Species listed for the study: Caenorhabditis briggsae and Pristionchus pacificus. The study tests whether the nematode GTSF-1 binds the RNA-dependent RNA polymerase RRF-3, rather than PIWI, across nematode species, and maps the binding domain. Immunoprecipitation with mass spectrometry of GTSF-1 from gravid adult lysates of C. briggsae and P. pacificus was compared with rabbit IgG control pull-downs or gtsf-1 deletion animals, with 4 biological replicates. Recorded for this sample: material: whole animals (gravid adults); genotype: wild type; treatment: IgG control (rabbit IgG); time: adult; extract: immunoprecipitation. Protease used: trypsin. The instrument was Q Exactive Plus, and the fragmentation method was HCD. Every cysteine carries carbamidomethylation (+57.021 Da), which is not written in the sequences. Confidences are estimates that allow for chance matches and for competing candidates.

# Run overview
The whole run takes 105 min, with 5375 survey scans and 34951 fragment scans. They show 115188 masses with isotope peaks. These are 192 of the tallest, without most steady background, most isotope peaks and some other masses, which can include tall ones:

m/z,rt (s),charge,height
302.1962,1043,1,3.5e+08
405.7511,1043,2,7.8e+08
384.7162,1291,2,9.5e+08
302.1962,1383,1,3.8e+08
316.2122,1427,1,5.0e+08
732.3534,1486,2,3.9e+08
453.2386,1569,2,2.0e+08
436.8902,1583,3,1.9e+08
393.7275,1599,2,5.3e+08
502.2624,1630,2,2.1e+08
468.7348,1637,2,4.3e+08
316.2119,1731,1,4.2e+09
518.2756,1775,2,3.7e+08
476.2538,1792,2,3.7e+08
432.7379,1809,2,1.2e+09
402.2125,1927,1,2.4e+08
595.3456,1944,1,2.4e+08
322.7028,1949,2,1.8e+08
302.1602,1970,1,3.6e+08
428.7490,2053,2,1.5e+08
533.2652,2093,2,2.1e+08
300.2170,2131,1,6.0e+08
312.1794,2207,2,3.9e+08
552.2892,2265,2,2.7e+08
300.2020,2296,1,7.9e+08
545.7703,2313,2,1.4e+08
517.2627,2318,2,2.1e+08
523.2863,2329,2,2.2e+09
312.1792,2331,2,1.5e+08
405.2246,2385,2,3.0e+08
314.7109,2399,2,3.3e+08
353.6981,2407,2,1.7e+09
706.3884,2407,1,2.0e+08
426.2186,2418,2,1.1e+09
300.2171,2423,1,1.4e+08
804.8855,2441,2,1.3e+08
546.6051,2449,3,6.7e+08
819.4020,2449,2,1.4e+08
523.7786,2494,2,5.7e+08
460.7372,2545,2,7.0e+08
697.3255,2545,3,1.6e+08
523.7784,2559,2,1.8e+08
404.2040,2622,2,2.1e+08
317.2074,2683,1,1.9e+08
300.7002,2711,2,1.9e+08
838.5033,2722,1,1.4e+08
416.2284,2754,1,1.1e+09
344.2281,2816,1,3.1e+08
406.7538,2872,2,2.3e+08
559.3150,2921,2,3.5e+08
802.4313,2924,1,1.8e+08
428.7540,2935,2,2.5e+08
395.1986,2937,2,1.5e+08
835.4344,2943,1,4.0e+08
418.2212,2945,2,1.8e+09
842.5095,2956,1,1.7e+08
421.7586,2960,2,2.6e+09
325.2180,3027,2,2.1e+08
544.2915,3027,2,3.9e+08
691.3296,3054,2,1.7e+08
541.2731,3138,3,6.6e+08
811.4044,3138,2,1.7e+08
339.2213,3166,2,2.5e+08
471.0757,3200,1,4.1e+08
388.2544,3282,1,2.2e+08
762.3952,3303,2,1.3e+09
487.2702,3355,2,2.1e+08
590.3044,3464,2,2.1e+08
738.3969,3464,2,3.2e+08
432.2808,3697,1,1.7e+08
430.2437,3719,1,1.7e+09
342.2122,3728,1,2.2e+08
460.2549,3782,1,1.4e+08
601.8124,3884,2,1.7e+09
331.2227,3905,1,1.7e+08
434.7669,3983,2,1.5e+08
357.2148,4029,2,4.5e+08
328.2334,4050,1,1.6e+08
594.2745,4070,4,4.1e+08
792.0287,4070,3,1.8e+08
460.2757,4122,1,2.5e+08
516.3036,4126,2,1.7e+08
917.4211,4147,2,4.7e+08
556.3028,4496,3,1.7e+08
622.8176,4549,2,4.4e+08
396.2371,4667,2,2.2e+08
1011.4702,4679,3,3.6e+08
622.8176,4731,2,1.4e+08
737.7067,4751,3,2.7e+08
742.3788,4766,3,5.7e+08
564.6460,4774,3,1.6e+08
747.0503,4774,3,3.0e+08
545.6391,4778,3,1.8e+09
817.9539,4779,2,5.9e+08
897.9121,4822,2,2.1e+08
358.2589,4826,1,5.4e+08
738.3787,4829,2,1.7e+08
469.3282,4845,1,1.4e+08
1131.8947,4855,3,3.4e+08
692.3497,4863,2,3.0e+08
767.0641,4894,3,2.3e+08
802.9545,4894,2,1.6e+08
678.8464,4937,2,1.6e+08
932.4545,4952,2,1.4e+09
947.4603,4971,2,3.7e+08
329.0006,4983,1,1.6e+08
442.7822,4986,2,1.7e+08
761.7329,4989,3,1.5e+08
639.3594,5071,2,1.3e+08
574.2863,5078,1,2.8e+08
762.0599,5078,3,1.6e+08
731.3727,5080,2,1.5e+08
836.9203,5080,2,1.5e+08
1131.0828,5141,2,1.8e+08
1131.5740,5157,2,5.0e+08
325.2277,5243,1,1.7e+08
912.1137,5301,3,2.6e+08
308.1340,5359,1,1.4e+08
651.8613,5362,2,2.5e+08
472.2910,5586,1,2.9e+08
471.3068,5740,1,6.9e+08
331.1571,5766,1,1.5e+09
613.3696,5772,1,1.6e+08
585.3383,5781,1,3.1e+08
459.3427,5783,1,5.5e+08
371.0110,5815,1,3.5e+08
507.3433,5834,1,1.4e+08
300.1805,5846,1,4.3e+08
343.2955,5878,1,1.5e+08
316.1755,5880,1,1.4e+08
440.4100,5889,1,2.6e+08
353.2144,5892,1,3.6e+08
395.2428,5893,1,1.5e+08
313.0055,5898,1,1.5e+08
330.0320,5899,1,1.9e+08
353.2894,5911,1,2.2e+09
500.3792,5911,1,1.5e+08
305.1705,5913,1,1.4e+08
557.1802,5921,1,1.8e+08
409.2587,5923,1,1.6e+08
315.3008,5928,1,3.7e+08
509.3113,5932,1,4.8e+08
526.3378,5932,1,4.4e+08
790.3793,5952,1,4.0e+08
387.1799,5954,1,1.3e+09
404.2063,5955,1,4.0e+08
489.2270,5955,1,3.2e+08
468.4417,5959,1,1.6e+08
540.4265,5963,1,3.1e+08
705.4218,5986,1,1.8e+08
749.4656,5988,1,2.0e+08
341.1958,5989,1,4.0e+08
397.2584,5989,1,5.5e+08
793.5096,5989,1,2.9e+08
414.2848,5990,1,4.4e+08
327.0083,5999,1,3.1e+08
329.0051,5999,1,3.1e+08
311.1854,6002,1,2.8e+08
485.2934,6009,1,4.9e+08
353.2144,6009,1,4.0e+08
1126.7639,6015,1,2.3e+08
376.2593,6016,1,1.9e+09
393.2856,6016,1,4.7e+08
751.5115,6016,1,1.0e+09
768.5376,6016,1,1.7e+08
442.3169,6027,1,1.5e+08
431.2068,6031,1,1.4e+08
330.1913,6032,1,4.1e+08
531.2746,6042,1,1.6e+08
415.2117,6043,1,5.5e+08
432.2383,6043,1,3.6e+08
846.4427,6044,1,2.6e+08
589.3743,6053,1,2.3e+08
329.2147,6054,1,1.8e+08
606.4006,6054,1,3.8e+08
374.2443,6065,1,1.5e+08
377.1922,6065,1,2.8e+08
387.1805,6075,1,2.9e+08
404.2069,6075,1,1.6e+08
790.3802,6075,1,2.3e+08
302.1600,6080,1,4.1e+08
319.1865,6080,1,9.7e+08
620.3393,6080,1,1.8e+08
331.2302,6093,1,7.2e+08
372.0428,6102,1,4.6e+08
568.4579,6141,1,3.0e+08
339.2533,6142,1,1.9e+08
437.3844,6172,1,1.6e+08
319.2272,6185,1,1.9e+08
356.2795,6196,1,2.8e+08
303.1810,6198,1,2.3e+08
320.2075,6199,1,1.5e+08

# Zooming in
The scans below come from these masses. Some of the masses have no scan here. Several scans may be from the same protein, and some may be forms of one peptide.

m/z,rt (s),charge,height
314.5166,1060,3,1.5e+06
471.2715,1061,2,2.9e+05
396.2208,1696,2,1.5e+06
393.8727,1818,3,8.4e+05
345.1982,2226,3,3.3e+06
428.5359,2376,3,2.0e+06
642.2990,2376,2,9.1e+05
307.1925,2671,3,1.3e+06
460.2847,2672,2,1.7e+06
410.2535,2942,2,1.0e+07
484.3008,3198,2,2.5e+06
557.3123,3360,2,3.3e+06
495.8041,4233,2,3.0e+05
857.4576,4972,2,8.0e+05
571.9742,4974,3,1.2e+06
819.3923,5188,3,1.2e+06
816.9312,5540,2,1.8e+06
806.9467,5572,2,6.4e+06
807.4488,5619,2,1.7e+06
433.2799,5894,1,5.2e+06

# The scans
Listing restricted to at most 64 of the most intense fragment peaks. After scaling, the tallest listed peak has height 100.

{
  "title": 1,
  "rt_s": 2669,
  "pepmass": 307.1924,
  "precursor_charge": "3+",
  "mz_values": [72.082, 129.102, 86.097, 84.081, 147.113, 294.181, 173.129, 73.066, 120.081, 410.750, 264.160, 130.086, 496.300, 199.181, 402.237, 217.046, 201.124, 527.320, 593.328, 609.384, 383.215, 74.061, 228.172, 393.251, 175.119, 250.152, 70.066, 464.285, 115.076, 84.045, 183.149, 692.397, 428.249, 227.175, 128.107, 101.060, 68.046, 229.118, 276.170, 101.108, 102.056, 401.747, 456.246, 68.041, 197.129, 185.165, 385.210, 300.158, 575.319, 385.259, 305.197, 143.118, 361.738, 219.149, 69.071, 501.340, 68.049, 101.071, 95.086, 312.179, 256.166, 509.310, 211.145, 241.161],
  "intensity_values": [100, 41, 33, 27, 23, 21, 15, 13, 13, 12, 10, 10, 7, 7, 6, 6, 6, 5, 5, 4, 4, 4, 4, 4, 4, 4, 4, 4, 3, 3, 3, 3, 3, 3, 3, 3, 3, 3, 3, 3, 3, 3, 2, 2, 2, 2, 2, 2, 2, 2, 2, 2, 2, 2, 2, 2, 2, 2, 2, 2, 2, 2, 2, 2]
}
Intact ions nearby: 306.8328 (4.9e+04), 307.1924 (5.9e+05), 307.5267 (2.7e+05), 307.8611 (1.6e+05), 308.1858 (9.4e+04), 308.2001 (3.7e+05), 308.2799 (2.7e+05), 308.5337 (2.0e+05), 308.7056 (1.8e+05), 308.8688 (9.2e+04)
Best hit: VKVEAVFK (very strong, 99%)
Protein: glucuronosyltransferase (WBGene00091933, A0A2A6CZ85, Pristionchus pacificus)
Peak identities: imm. V 72.08, y1-H2O 129.10, imm. K-NH3 84.08, y1 147.11, y2 294.18, imm. F 120.08, y7++ 410.75, b5++ 264.16, y1-NH3 130.09, y7-NH3++ 402.24, int(VE-CO) 201.12, b5 527.32, y5 593.33, y1++ 74.06, b2 228.17, y3 393.25, y4 464.29, imm. E-H2O 84.05, y6 692.40, int(KVEA) 428.25, int(VE) 229.12, y2-H2O 276.17, imm. K 101.11, imm. E 102.06, y7-H2O++ 401.75, y3++ 197.13, int(VEA) 300.16, y5-H2O 575.32, b5-H2O 509.31, b2-NH3 211.15

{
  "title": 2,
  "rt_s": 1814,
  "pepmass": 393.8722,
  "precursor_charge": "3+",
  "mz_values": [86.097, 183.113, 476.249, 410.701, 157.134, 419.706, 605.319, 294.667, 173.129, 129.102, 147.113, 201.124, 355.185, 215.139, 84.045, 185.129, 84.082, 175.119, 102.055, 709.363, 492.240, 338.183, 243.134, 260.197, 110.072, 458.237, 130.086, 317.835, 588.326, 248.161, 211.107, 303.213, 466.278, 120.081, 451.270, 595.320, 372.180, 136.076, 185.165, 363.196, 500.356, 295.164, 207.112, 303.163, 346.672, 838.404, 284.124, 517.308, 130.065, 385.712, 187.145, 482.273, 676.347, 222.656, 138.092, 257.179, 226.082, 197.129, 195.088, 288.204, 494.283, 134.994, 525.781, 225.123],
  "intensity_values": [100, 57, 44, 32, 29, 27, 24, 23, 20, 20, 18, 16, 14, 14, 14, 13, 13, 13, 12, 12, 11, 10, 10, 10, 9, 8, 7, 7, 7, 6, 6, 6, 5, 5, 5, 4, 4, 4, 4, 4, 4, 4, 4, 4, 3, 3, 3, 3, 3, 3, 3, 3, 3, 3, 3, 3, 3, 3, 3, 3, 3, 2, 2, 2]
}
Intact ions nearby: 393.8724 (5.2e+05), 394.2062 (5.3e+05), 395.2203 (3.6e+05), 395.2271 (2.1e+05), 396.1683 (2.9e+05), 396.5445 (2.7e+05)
Best hit: EVLENEKYR (very strong, 99%)
Protein: glucuronosyltransferase (WBGene00091933, A0A2A6CZ85, Pristionchus pacificus)
Peak identities: imm. L/I 86.10, y7++ 476.25, y6-H2O++ 410.70, y6++ 419.71, a2 201.12, y5++ 355.19, int(LE-CO) 215.14, imm. E-H2O 84.05, imm. K-NH3 84.08, y1 175.12, a1 102.06, y5 709.36, y2 338.18, int(LE) 243.13, y7+++ 317.84, b2-H2O 211.11, y3 466.28, y4 595.32, imm. Y 136.08, y5-NH3++ 346.67, y6 838.40, y8++ 525.78, int(LE-H2O) 225.12

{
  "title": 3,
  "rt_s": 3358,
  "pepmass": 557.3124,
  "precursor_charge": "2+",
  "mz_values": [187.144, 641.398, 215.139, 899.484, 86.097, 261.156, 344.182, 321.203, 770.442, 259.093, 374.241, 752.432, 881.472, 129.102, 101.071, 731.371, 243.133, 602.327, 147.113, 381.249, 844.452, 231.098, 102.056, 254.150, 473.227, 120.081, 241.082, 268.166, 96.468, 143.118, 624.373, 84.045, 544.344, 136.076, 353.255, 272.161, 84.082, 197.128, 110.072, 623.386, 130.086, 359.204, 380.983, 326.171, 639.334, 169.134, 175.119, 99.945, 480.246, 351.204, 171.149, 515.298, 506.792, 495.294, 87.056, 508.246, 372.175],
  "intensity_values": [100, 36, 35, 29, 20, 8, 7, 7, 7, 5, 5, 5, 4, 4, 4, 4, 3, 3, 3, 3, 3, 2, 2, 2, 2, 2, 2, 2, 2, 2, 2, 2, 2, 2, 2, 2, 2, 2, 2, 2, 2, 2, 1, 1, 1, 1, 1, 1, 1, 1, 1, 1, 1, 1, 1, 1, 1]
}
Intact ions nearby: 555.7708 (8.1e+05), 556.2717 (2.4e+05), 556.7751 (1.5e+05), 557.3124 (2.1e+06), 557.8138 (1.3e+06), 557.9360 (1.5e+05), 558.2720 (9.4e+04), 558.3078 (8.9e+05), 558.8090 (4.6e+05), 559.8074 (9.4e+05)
Best hit: TLEEPGLINK (very strong, 99%)
Protein: glucuronosyltransferase (WBGene00091933, A0A2A6CZ85, Pristionchus pacificus)
Peak identities: a2 187.14, y6 641.40, b2 215.14, y8 899.48, imm. L/I 86.10, y2 261.16, b3 344.18, y6++ 321.20, y7 770.44, int(EE) 259.09, y3 374.24, y7-H2O 752.43, y8-H2O 881.47, y1-H2O 129.10, int(LE) 243.13, y1 147.11, int(PGLI) 381.25, int(EE-CO) 231.10, imm. E 102.06, b4 473.23, int(EE-H2O) 241.08, int(PGL) 268.17, y6-NH3 624.37, imm. E-H2O 84.05, y5 544.34, imm. K-NH3 84.08, b2-H2O 197.13, y1-NH3 130.09, b3-H2O 326.17, y9++ 506.79, int(PGLIN) 495.29, imm. N 87.06, int(LEE) 372.18

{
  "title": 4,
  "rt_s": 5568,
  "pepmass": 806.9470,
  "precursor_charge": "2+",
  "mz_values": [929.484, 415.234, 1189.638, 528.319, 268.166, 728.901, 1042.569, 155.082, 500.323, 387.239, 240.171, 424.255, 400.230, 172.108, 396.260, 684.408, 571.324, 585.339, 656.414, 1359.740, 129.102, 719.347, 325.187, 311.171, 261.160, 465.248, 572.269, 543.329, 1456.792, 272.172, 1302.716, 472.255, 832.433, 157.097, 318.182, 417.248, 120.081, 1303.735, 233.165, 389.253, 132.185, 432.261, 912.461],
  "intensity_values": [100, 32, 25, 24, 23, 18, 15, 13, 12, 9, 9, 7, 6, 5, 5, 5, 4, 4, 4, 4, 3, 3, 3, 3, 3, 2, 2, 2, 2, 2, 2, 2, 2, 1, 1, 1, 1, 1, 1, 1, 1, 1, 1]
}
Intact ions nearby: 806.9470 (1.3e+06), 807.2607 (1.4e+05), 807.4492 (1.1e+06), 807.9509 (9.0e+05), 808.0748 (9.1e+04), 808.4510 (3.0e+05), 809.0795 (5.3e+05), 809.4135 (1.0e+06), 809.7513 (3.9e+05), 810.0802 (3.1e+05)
Best hit: GVPGIFIPIFGDQPR (weak, 50%); GVPGLFIPLFGDQPR (weak, 50%)
The I/L forms fit the peaks equally well.
Protein: glucuronosyltransferase (WBGene00091933, A0A2A6CZ85, Pristionchus pacificus)
Peak identities for the first candidate: y8 929.48, int(PGIF) 415.23, y10 1189.64, int(PGIFI) 528.32, int(PGI) 268.17, y13++ 728.90, y9 1042.57, int(PG) 155.08, b5 424.26, y3 400.23, a5 396.26, b7 684.41, b6 571.32, a7 656.41, y12 1359.74, a2 129.10, y6 719.35, b4 311.17, int(IF) 261.16, y8++ 465.25, a6 543.33, y13 1456.79, y2 272.17, y11 1302.72, y7 832.43, b2 157.10, int(GIF) 318.18, imm. F 120.08, int(IF-CO) 233.17, y8-NH3 912.46

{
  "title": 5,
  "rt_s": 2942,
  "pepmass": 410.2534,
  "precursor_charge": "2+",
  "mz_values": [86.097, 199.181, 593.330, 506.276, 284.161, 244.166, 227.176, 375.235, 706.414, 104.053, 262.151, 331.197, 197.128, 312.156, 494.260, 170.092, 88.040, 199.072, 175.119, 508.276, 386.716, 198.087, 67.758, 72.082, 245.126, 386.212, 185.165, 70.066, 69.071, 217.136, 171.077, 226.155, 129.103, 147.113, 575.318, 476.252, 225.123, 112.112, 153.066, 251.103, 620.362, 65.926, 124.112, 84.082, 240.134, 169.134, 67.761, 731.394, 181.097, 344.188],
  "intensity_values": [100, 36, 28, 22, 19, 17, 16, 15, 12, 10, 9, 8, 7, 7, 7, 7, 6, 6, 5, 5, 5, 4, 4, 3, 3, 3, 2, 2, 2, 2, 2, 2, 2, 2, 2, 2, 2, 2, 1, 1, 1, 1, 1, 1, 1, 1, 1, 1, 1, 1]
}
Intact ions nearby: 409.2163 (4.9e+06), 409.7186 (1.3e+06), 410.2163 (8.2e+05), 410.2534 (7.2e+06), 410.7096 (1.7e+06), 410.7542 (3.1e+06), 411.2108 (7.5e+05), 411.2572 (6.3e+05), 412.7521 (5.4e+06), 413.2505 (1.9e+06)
Best hit: ILVYSPK (very strong, 99%)
Protein: glucuronosyltransferase (WBGene00091933, A0A2A6CZ85, Pristionchus pacificus)
Peak identities: imm. L/I 86.10, a2 199.18, y5 593.33, y2 244.17, b2 227.18, y6 706.41, y3 331.20, y4 494.26, imm. V 72.08, imm. P 70.07, y2-H2O 226.16, y1-H2O 129.10, y1 147.11, y5-H2O 575.32, y4-H2O 476.25, int(YS) 251.10, imm. K-NH3 84.08

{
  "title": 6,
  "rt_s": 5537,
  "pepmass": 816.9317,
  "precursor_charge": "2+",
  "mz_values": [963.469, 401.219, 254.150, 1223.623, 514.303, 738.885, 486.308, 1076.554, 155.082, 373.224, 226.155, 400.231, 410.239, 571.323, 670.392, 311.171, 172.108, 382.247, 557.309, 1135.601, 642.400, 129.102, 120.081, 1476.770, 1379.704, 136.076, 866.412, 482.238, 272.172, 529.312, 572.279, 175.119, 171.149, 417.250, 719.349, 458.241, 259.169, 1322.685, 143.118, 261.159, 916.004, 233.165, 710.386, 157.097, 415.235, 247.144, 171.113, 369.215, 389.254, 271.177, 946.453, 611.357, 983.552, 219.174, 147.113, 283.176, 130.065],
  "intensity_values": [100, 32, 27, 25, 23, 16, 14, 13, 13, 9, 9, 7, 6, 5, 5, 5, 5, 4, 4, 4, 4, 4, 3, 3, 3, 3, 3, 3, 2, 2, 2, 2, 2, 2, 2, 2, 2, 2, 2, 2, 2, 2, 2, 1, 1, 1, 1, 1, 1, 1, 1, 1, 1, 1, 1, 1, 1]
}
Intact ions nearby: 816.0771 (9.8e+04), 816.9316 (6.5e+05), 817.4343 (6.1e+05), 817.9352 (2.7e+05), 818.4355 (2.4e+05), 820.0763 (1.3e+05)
Best hit: GVPGVFIPFFGDQPR (very strong, 99%)
Protein: glucuronosyltransferase (WBGene00091933, A0A2A6CZ85, Pristionchus pacificus)
Peak identities: y8 963.47, int(PGVF) 401.22, b3 254.15, y10 1223.62, int(PGVFI) 514.30, y13++ 738.89, y9 1076.55, int(PG) 155.08, a3 226.16, y3 400.23, b5 410.24, b7 670.39, b4 311.17, a5 382.25, b6 557.31, a7 642.40, a2 129.10, imm. F 120.08, y13 1476.77, y12 1379.70, y7 866.41, y8++ 482.24, y2 272.17, a6 529.31, y5 572.28, y1 175.12, int(GVFI) 417.25, y6 719.35, y11 1322.69, int(FI) 261.16, int(FI-CO) 233.17, b2 157.10, int(VF) 247.14, int(PGVFIP) 611.36, a4 283.18

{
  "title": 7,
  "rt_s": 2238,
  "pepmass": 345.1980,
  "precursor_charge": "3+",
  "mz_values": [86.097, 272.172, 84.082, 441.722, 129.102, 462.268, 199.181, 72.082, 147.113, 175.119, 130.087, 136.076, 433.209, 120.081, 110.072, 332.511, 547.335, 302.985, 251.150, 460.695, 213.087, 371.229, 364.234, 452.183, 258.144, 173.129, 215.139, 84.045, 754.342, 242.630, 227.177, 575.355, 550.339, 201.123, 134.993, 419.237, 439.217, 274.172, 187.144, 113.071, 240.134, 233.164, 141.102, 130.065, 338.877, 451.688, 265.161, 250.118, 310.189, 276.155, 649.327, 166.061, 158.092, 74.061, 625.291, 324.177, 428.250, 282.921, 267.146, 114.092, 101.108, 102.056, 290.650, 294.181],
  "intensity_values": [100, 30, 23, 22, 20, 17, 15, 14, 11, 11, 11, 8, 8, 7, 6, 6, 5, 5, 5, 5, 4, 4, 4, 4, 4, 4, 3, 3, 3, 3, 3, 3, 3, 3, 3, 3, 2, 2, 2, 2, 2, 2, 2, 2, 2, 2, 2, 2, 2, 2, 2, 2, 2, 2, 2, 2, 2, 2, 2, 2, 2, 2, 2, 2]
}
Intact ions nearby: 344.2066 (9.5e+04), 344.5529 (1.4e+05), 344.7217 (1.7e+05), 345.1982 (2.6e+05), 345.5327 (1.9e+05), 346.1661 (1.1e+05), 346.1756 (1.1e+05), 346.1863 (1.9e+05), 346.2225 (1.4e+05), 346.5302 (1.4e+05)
Best hit: IIHVSPDPR (strong, 90%)
Protein: glucuronosyltransferase (WBGene00091933, A0A2A6CZ85, Pristionchus pacificus)
Peak identities: imm. L/I 86.10, y2 272.17, a2 199.18, imm. V 72.08, y1 175.12, imm. H 110.07, int(IH) 251.15, int(PD) 213.09, b3 364.23, y4++ 242.63, b2 227.18, b5 550.34, y1-NH3 158.09

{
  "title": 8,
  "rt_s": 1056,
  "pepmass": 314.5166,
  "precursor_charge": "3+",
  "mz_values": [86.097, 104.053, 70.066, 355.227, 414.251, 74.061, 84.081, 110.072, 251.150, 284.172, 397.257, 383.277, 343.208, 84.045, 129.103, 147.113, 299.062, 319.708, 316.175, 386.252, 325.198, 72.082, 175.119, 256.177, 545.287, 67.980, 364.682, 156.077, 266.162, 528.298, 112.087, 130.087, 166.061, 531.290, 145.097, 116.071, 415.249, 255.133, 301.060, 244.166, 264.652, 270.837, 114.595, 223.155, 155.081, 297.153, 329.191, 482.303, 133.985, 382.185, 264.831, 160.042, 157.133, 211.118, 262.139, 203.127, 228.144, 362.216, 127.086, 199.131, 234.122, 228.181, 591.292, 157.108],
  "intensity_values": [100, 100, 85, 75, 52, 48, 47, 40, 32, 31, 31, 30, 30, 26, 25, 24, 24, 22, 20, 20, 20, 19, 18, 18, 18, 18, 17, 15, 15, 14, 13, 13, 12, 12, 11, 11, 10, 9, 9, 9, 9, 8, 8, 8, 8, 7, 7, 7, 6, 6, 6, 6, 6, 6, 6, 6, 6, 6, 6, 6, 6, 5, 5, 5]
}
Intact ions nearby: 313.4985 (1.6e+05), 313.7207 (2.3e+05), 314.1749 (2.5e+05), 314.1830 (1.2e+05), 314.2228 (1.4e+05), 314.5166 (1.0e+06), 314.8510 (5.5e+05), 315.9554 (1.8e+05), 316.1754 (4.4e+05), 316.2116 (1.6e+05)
Best hit: RVSAMLHK (very strong, 99%)
Protein: glucuronosyltransferase (WBGene00091933, A0A2A6CZ85, Pristionchus pacificus)
Peak identities: imm. L/I 86.10, imm. M 104.05, y1++ 74.06, imm. K-NH3 84.08, imm. H 110.07, int(LH) 251.15, y2 284.17, y3 397.26, b3 343.21, y1-H2O 129.10, y1 147.11, b3-H2O 325.20, imm. V 72.08, b2 256.18, b5 545.29, y2-H2O 266.16, y4 528.30, imm. R-NH3 112.09, y1-NH3 130.09, y4++ 264.65, int(LH-CO) 223.16, y3++ 199.13, a2 228.18

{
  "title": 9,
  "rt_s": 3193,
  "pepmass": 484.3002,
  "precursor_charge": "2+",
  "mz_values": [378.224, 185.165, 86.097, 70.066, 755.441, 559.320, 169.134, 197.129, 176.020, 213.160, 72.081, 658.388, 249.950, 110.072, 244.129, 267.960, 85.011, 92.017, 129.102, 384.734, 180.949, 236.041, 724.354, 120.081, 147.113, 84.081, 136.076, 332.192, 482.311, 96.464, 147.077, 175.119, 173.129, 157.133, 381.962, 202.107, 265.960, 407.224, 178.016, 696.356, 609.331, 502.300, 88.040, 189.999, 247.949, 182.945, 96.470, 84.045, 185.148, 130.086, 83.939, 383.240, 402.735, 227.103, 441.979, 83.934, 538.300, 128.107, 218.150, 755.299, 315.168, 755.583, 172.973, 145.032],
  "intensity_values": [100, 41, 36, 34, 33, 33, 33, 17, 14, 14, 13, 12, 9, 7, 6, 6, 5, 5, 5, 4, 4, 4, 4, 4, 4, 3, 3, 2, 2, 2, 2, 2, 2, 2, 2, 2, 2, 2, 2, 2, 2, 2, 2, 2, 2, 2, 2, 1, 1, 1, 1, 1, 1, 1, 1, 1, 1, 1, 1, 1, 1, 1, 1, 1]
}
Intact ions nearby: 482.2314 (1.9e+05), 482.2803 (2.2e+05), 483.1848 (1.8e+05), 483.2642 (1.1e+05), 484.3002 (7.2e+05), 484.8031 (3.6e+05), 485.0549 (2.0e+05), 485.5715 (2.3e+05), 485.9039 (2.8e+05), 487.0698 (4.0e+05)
Best hit: VIPVGGLNAK (strong, 95%)
Protein: glucuronosyltransferase (WBGene00091933, A0A2A6CZ85, Pristionchus pacificus)
Peak identities: y8++ 378.22, a2 185.17, imm. L/I 86.10, imm. P 70.07, y8 755.44, y6 559.32, int(PV-CO) 169.13, int(PV) 197.13, b2 213.16, imm. V 72.08, y7 658.39, y1-H2O 129.10, y1 147.11, imm. K-NH3 84.08, y3 332.19, y5 502.30, y1-NH3 130.09, int(PVGGLN) 538.30, y2 218.15, y3-NH3 315.17

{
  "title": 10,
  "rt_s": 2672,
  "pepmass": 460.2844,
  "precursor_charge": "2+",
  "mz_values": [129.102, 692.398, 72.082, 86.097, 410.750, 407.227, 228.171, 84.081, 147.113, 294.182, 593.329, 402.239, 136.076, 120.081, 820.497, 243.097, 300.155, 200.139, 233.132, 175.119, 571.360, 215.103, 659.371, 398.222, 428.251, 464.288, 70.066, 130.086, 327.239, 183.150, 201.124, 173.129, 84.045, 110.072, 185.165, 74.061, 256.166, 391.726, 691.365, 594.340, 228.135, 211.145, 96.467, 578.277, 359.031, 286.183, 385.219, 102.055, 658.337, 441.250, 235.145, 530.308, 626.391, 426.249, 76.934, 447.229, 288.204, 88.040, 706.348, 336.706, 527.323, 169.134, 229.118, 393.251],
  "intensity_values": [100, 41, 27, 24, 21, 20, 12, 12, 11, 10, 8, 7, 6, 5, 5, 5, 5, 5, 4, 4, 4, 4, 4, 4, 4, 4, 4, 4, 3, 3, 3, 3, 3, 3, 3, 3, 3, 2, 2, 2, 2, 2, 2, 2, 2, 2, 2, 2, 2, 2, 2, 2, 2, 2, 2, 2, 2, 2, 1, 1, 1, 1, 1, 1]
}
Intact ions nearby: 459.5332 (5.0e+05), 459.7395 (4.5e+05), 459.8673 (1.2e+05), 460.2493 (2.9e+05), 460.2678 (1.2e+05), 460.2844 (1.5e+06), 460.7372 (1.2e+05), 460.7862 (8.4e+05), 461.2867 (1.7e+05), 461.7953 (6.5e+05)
Same neutral mass as scan 1, at another charge and at about the same time. Recurring here: scan 1's b5, y1, y2, y3, y4, y5, y6 and y7++.
Best hit: VKVEAVFK (very strong, 99%)
Protein: glucuronosyltransferase (WBGene00091933, A0A2A6CZ85, Pristionchus pacificus)
Peak identities: y1-H2O 129.10, y6 692.40, imm. V 72.08, y7++ 410.75, b2 228.17, imm. K-NH3 84.08, y1 147.11, y2 294.18, y5 593.33, y7-NH3++ 402.24, imm. F 120.08, y7 820.50, int(VEA) 300.16, int(KVEA) 428.25, y4 464.29, y1-NH3 130.09, b3 327.24, imm. E-H2O 84.05, b2-NH3 211.15, imm. E 102.06, b6 626.39, b5 527.32, y3 393.25

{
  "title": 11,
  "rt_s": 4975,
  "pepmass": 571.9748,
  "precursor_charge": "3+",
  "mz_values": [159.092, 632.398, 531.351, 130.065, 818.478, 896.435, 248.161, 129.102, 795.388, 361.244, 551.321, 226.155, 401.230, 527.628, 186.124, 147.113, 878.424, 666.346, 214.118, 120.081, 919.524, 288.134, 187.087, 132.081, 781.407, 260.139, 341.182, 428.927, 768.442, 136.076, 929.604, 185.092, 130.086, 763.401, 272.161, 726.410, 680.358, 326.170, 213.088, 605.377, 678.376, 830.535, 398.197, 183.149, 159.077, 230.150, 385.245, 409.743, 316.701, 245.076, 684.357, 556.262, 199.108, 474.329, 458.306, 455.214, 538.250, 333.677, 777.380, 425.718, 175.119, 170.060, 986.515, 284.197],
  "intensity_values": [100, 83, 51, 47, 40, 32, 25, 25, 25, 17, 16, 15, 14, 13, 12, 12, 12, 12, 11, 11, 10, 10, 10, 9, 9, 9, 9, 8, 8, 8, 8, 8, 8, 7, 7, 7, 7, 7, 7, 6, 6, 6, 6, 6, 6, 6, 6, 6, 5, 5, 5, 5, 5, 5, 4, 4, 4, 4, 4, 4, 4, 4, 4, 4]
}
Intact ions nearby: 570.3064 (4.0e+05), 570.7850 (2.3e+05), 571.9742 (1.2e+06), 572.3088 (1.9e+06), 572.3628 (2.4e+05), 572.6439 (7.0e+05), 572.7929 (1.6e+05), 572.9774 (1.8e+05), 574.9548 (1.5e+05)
Best hit: DPKPLDETWTGILTK (very strong, 99%)
Protein: glucuronosyltransferase (WBGene00091933, A0A2A6CZ85, Pristionchus pacificus)
Peak identities: imm. W 159.09, y6 632.40, y5 531.35, y7 818.48, b8 896.44, y2 248.16, y1-H2O 129.10, b7 795.39, y3 361.24, b5 551.32, int(PK) 226.16, y7-NH3++ 401.23, y1 147.11, b8-H2O 878.42, b6 666.35, y8 919.52, int(TW) 288.13, int(TW-CO) 260.14, b3 341.18, a2 185.09, y1-NH3 130.09, int(TGI) 272.16, int(PKPLDE) 680.36, int(PLD) 326.17, b2 213.09, b7++ 398.20, int(TG) 159.08, y2-H2O 230.15, int(TGIL) 385.25, y7++ 409.74, y6++ 316.70, int(DE) 245.08, int(PLDET) 556.26, y4 474.33, int(PLDE) 455.21, b6++ 333.68, b7-H2O 777.38, int(GIL) 284.20

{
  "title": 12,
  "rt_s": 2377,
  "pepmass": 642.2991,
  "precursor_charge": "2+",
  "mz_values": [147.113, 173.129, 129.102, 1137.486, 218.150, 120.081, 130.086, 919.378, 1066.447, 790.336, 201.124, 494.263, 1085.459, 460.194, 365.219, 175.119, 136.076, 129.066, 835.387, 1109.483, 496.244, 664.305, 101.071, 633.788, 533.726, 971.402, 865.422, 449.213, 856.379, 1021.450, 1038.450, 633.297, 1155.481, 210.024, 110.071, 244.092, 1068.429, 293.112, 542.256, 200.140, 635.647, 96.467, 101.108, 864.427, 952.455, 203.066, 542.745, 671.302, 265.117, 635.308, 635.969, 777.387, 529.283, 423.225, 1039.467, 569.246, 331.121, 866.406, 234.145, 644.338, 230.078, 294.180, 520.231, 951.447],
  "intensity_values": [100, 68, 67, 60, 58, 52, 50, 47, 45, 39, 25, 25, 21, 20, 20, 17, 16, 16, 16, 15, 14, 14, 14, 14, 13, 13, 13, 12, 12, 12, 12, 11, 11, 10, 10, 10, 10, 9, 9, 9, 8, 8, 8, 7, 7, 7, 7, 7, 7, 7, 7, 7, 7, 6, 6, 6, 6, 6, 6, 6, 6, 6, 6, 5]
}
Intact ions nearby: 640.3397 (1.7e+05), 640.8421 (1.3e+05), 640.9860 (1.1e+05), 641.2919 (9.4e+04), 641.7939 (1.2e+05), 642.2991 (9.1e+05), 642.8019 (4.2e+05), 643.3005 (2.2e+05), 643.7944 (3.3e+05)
Best hit: YERPEDEFAK (very strong, 99%)
Protein: glucuronosyltransferase (WBGene00091933, A0A2A6CZ85, Pristionchus pacificus)
Peak identities: y1 147.11, y1-H2O 129.10, b9 1137.49, y2 218.15, imm. F 120.08, y1-NH3 130.09, b7 919.38, b8 1066.45, b6 790.34, y2-NH3 201.12, y4 494.26, b7++ 460.19, y3 365.22, imm. Y 136.08, y7 835.39, a9 1109.48, y8++ 496.24, parent-NH3++ 633.79, b8++ 533.73, b3 449.21, a8 1038.45, parent-H2O++ 633.30, b2 293.11, y2-H2O 200.14, imm. K 101.11, a2 265.12, b9++ 569.25

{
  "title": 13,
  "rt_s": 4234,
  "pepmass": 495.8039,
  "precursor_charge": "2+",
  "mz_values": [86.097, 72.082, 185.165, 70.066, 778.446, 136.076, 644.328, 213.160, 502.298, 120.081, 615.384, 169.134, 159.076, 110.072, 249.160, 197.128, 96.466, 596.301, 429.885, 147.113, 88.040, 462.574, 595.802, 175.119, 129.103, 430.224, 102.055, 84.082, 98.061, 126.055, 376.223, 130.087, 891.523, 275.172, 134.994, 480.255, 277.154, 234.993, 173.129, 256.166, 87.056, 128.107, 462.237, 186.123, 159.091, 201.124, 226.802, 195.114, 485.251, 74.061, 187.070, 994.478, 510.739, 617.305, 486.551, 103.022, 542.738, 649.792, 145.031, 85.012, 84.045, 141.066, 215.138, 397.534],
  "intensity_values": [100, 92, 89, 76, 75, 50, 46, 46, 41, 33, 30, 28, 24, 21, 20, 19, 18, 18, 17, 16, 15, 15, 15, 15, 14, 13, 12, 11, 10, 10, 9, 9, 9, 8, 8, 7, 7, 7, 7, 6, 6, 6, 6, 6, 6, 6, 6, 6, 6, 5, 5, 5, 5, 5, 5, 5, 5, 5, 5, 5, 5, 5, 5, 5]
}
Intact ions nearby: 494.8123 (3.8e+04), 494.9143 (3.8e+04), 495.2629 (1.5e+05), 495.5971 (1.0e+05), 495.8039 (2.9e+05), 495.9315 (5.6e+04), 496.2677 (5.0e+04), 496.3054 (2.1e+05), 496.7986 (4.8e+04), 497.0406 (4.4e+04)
Best hit: VIYIGGIGAK (strong, 90%)
Protein: a variant or close relative of glucuronosyltransferase (WBGene00091933, A0A2A6CZ85, Pristionchus pacificus)
Peak identities: imm. L/I 86.10, imm. V 72.08, a2 185.17, y8 778.45, imm. Y 136.08, b2 213.16, y6 502.30, y7 615.38, int(IY-CO) 249.16, y1 147.11, y1-H2O 129.10, imm. K-NH3 84.08, b3 376.22, y1-NH3 130.09, y9 891.52, y3 275.17, int(IY) 277.15, y2-NH3 201.12

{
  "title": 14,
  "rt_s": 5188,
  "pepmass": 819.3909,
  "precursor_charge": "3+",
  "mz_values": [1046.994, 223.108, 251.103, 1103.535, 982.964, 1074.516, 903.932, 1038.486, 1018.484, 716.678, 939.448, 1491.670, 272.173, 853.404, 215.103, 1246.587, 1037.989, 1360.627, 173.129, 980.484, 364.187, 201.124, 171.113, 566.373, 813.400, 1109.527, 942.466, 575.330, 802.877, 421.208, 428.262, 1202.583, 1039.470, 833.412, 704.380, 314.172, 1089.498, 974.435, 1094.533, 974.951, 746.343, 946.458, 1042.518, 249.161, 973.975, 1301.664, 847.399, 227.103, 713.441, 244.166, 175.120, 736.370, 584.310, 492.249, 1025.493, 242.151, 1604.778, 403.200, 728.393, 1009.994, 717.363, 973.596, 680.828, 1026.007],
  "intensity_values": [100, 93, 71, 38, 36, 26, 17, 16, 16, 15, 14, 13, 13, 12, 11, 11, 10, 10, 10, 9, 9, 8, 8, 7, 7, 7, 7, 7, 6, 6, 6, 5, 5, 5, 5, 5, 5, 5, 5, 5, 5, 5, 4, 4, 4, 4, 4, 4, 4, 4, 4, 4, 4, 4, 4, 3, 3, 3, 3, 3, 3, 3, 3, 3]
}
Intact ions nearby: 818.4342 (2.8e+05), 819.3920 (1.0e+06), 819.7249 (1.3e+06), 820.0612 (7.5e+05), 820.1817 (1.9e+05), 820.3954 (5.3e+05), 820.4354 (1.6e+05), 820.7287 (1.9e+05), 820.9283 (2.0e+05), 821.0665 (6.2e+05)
Best hit: SYIGASATTIMNHEFEEFGVPR (very strong, 99%)
Protein: glucuronosyltransferase (WBGene00091933, A0A2A6CZ85, Pristionchus pacificus)
Peak identities: y19++ 1046.99, a2 223.11, b2 251.10, y20++ 1103.54, y17++ 982.96, y15++ 903.93, y19-NH3++ 1038.49, y18++ 1018.48, y16++ 939.45, y12 1491.67, y2 272.17, y14++ 853.40, y10 1246.59, y19-H2O++ 1037.99, y11 1360.63, y8 980.48, b3 364.19, int(IG) 171.11, y9 1109.53, y5 575.33, y13++ 802.88, b4 421.21, y4 428.26, y7 833.41, y6 704.38, y20-H2O++ 1094.53, y12++ 746.34, y1 175.12, b5 492.25, int(IGA) 242.15, b4-H2O 403.20

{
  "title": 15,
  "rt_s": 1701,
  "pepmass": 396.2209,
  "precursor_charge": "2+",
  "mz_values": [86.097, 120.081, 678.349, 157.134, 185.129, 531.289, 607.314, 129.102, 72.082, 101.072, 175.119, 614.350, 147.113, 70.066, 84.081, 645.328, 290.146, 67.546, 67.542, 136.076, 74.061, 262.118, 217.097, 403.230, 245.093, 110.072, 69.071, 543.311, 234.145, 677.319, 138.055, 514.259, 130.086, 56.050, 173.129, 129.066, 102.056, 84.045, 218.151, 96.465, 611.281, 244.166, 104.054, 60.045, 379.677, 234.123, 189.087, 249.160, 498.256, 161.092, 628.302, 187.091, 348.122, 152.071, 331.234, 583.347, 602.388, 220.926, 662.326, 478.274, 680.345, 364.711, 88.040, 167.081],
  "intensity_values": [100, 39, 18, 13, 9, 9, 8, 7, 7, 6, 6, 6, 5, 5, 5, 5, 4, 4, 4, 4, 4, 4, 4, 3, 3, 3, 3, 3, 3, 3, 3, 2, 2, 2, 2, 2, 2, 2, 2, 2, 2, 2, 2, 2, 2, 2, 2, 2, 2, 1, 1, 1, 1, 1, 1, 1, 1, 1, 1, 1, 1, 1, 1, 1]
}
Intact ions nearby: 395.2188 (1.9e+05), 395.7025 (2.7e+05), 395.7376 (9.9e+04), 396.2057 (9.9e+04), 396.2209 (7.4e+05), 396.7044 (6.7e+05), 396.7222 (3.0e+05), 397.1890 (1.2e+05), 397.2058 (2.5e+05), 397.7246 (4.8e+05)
Best hit: IAEM[Oxidation]LAK (strong, 95%)
Protein: glucuronosyltransferase (WBGene00091933, A0A2A6CZ85, Pristionchus pacificus)
Peak identities: imm. L/I 86.10, y6 678.35, a2 157.13, b2 185.13, y5 607.31, y1-H2O 129.10, y6-CH4SO 614.35, y1 147.11, imm. K-NH3 84.08, b6 645.33, y5-CH4SO 543.31, y1-NH3 130.09, imm. E 102.06, imm. E-H2O 84.05, y2 218.15, imm. M 104.05, int(AEM[Oxidation]) 348.12, y3 331.23, y4 478.27

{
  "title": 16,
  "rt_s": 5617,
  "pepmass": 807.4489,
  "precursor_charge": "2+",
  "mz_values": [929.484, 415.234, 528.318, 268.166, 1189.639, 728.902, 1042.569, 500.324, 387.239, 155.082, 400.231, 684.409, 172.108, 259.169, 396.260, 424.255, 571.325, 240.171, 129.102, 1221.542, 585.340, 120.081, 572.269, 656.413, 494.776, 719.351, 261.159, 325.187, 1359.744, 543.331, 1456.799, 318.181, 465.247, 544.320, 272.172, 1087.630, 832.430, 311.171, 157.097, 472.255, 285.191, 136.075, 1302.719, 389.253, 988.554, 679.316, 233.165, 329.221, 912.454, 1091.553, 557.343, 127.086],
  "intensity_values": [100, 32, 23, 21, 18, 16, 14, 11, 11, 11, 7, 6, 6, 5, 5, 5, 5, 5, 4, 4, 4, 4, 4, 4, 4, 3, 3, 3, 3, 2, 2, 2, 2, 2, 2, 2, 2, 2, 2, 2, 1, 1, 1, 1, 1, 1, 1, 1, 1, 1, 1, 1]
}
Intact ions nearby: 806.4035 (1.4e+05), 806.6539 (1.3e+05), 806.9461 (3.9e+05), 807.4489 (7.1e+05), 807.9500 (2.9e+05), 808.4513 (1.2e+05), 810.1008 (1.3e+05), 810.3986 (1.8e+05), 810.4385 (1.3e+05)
Best hit: GVPGIFIPIFGDQPR with an M+1 precursor (weak, 50%); GVPGLFIPLFGDQPR with an M+1 precursor (weak, 50%)
The I/L forms fit the peaks equally well.
Protein: glucuronosyltransferase (WBGene00091933, A0A2A6CZ85, Pristionchus pacificus)
Peak identities for the first candidate: y8 929.48, int(PGIF) 415.23, int(PGIFI) 528.32, int(PGI) 268.17, y10 1189.64, y13++ 728.90, y9 1042.57, int(PG) 155.08, y3 400.23, b7 684.41, a5 396.26, b5 424.26, b6 571.33, a2 129.10, imm. F 120.08, a7 656.41, y6 719.35, int(IF) 261.16, y12 1359.74, a6 543.33, y13 1456.80, int(GIF) 318.18, y8++ 465.25, y2 272.17, y7 832.43, b4 311.17, b2 157.10, y11 1302.72, int(IF-CO) 233.17, y8-NH3 912.45, int(PG-CO) 127.09

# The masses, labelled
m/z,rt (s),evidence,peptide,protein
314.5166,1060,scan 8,RVSAMLHK,glucuronosyltransferase (A0A2A6CZ85)
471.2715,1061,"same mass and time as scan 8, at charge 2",RVSAMLHK,glucuronosyltransferase (A0A2A6CZ85)
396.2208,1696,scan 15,IAEM[Oxidation]LAK,glucuronosyltransferase (A0A2A6CZ85)
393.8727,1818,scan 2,EVLENEKYR,glucuronosyltransferase (A0A2A6CZ85)
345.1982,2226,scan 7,IIHVSPDPR,glucuronosyltransferase (A0A2A6CZ85)
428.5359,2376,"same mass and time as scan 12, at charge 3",YERPEDEFAK,glucuronosyltransferase (A0A2A6CZ85)
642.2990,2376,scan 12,YERPEDEFAK,glucuronosyltransferase (A0A2A6CZ85)
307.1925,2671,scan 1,VKVEAVFK,glucuronosyltransferase (A0A2A6CZ85)
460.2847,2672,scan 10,VKVEAVFK,glucuronosyltransferase (A0A2A6CZ85)
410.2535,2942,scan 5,ILVYSPK,glucuronosyltransferase (A0A2A6CZ85)
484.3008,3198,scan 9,VIPVGGLNAK,glucuronosyltransferase (A0A2A6CZ85)
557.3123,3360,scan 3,TLEEPGLINK,glucuronosyltransferase (A0A2A6CZ85)
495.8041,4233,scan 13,VIYIGGIGAK,a variant or close relative of glucuronosyltransferase (A0A2A6CZ85)
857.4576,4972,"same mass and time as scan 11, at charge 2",DPKPLDETWTGILTK,glucuronosyltransferase (A0A2A6CZ85)
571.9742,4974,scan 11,DPKPLDETWTGILTK,glucuronosyltransferase (A0A2A6CZ85)
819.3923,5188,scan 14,SYIGASATTIMNHEFEEFGVPR,glucuronosyltransferase (A0A2A6CZ85)
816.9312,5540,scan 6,GVPGVFIPFFGDQPR,glucuronosyltransferase (A0A2A6CZ85)
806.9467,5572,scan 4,GVPGIFIPIFGDQPR (I or L uncertain),glucuronosyltransferase (A0A2A6CZ85)
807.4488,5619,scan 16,GVPGIFIPIFGDQPR with an M+1 precursor (I or L uncertain),glucuronosyltransferase (A0A2A6CZ85)
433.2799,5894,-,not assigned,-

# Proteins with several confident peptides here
- Scans 1, 2, 3, 4, 5, 6, 7, 8, 9, 10, 11, 12, 13, 14, 15 and 16: 14 peptides of glucuronosyltransferase (WBGene00091933, A0A2A6CZ85, Pristionchus pacificus) or of its close relatives.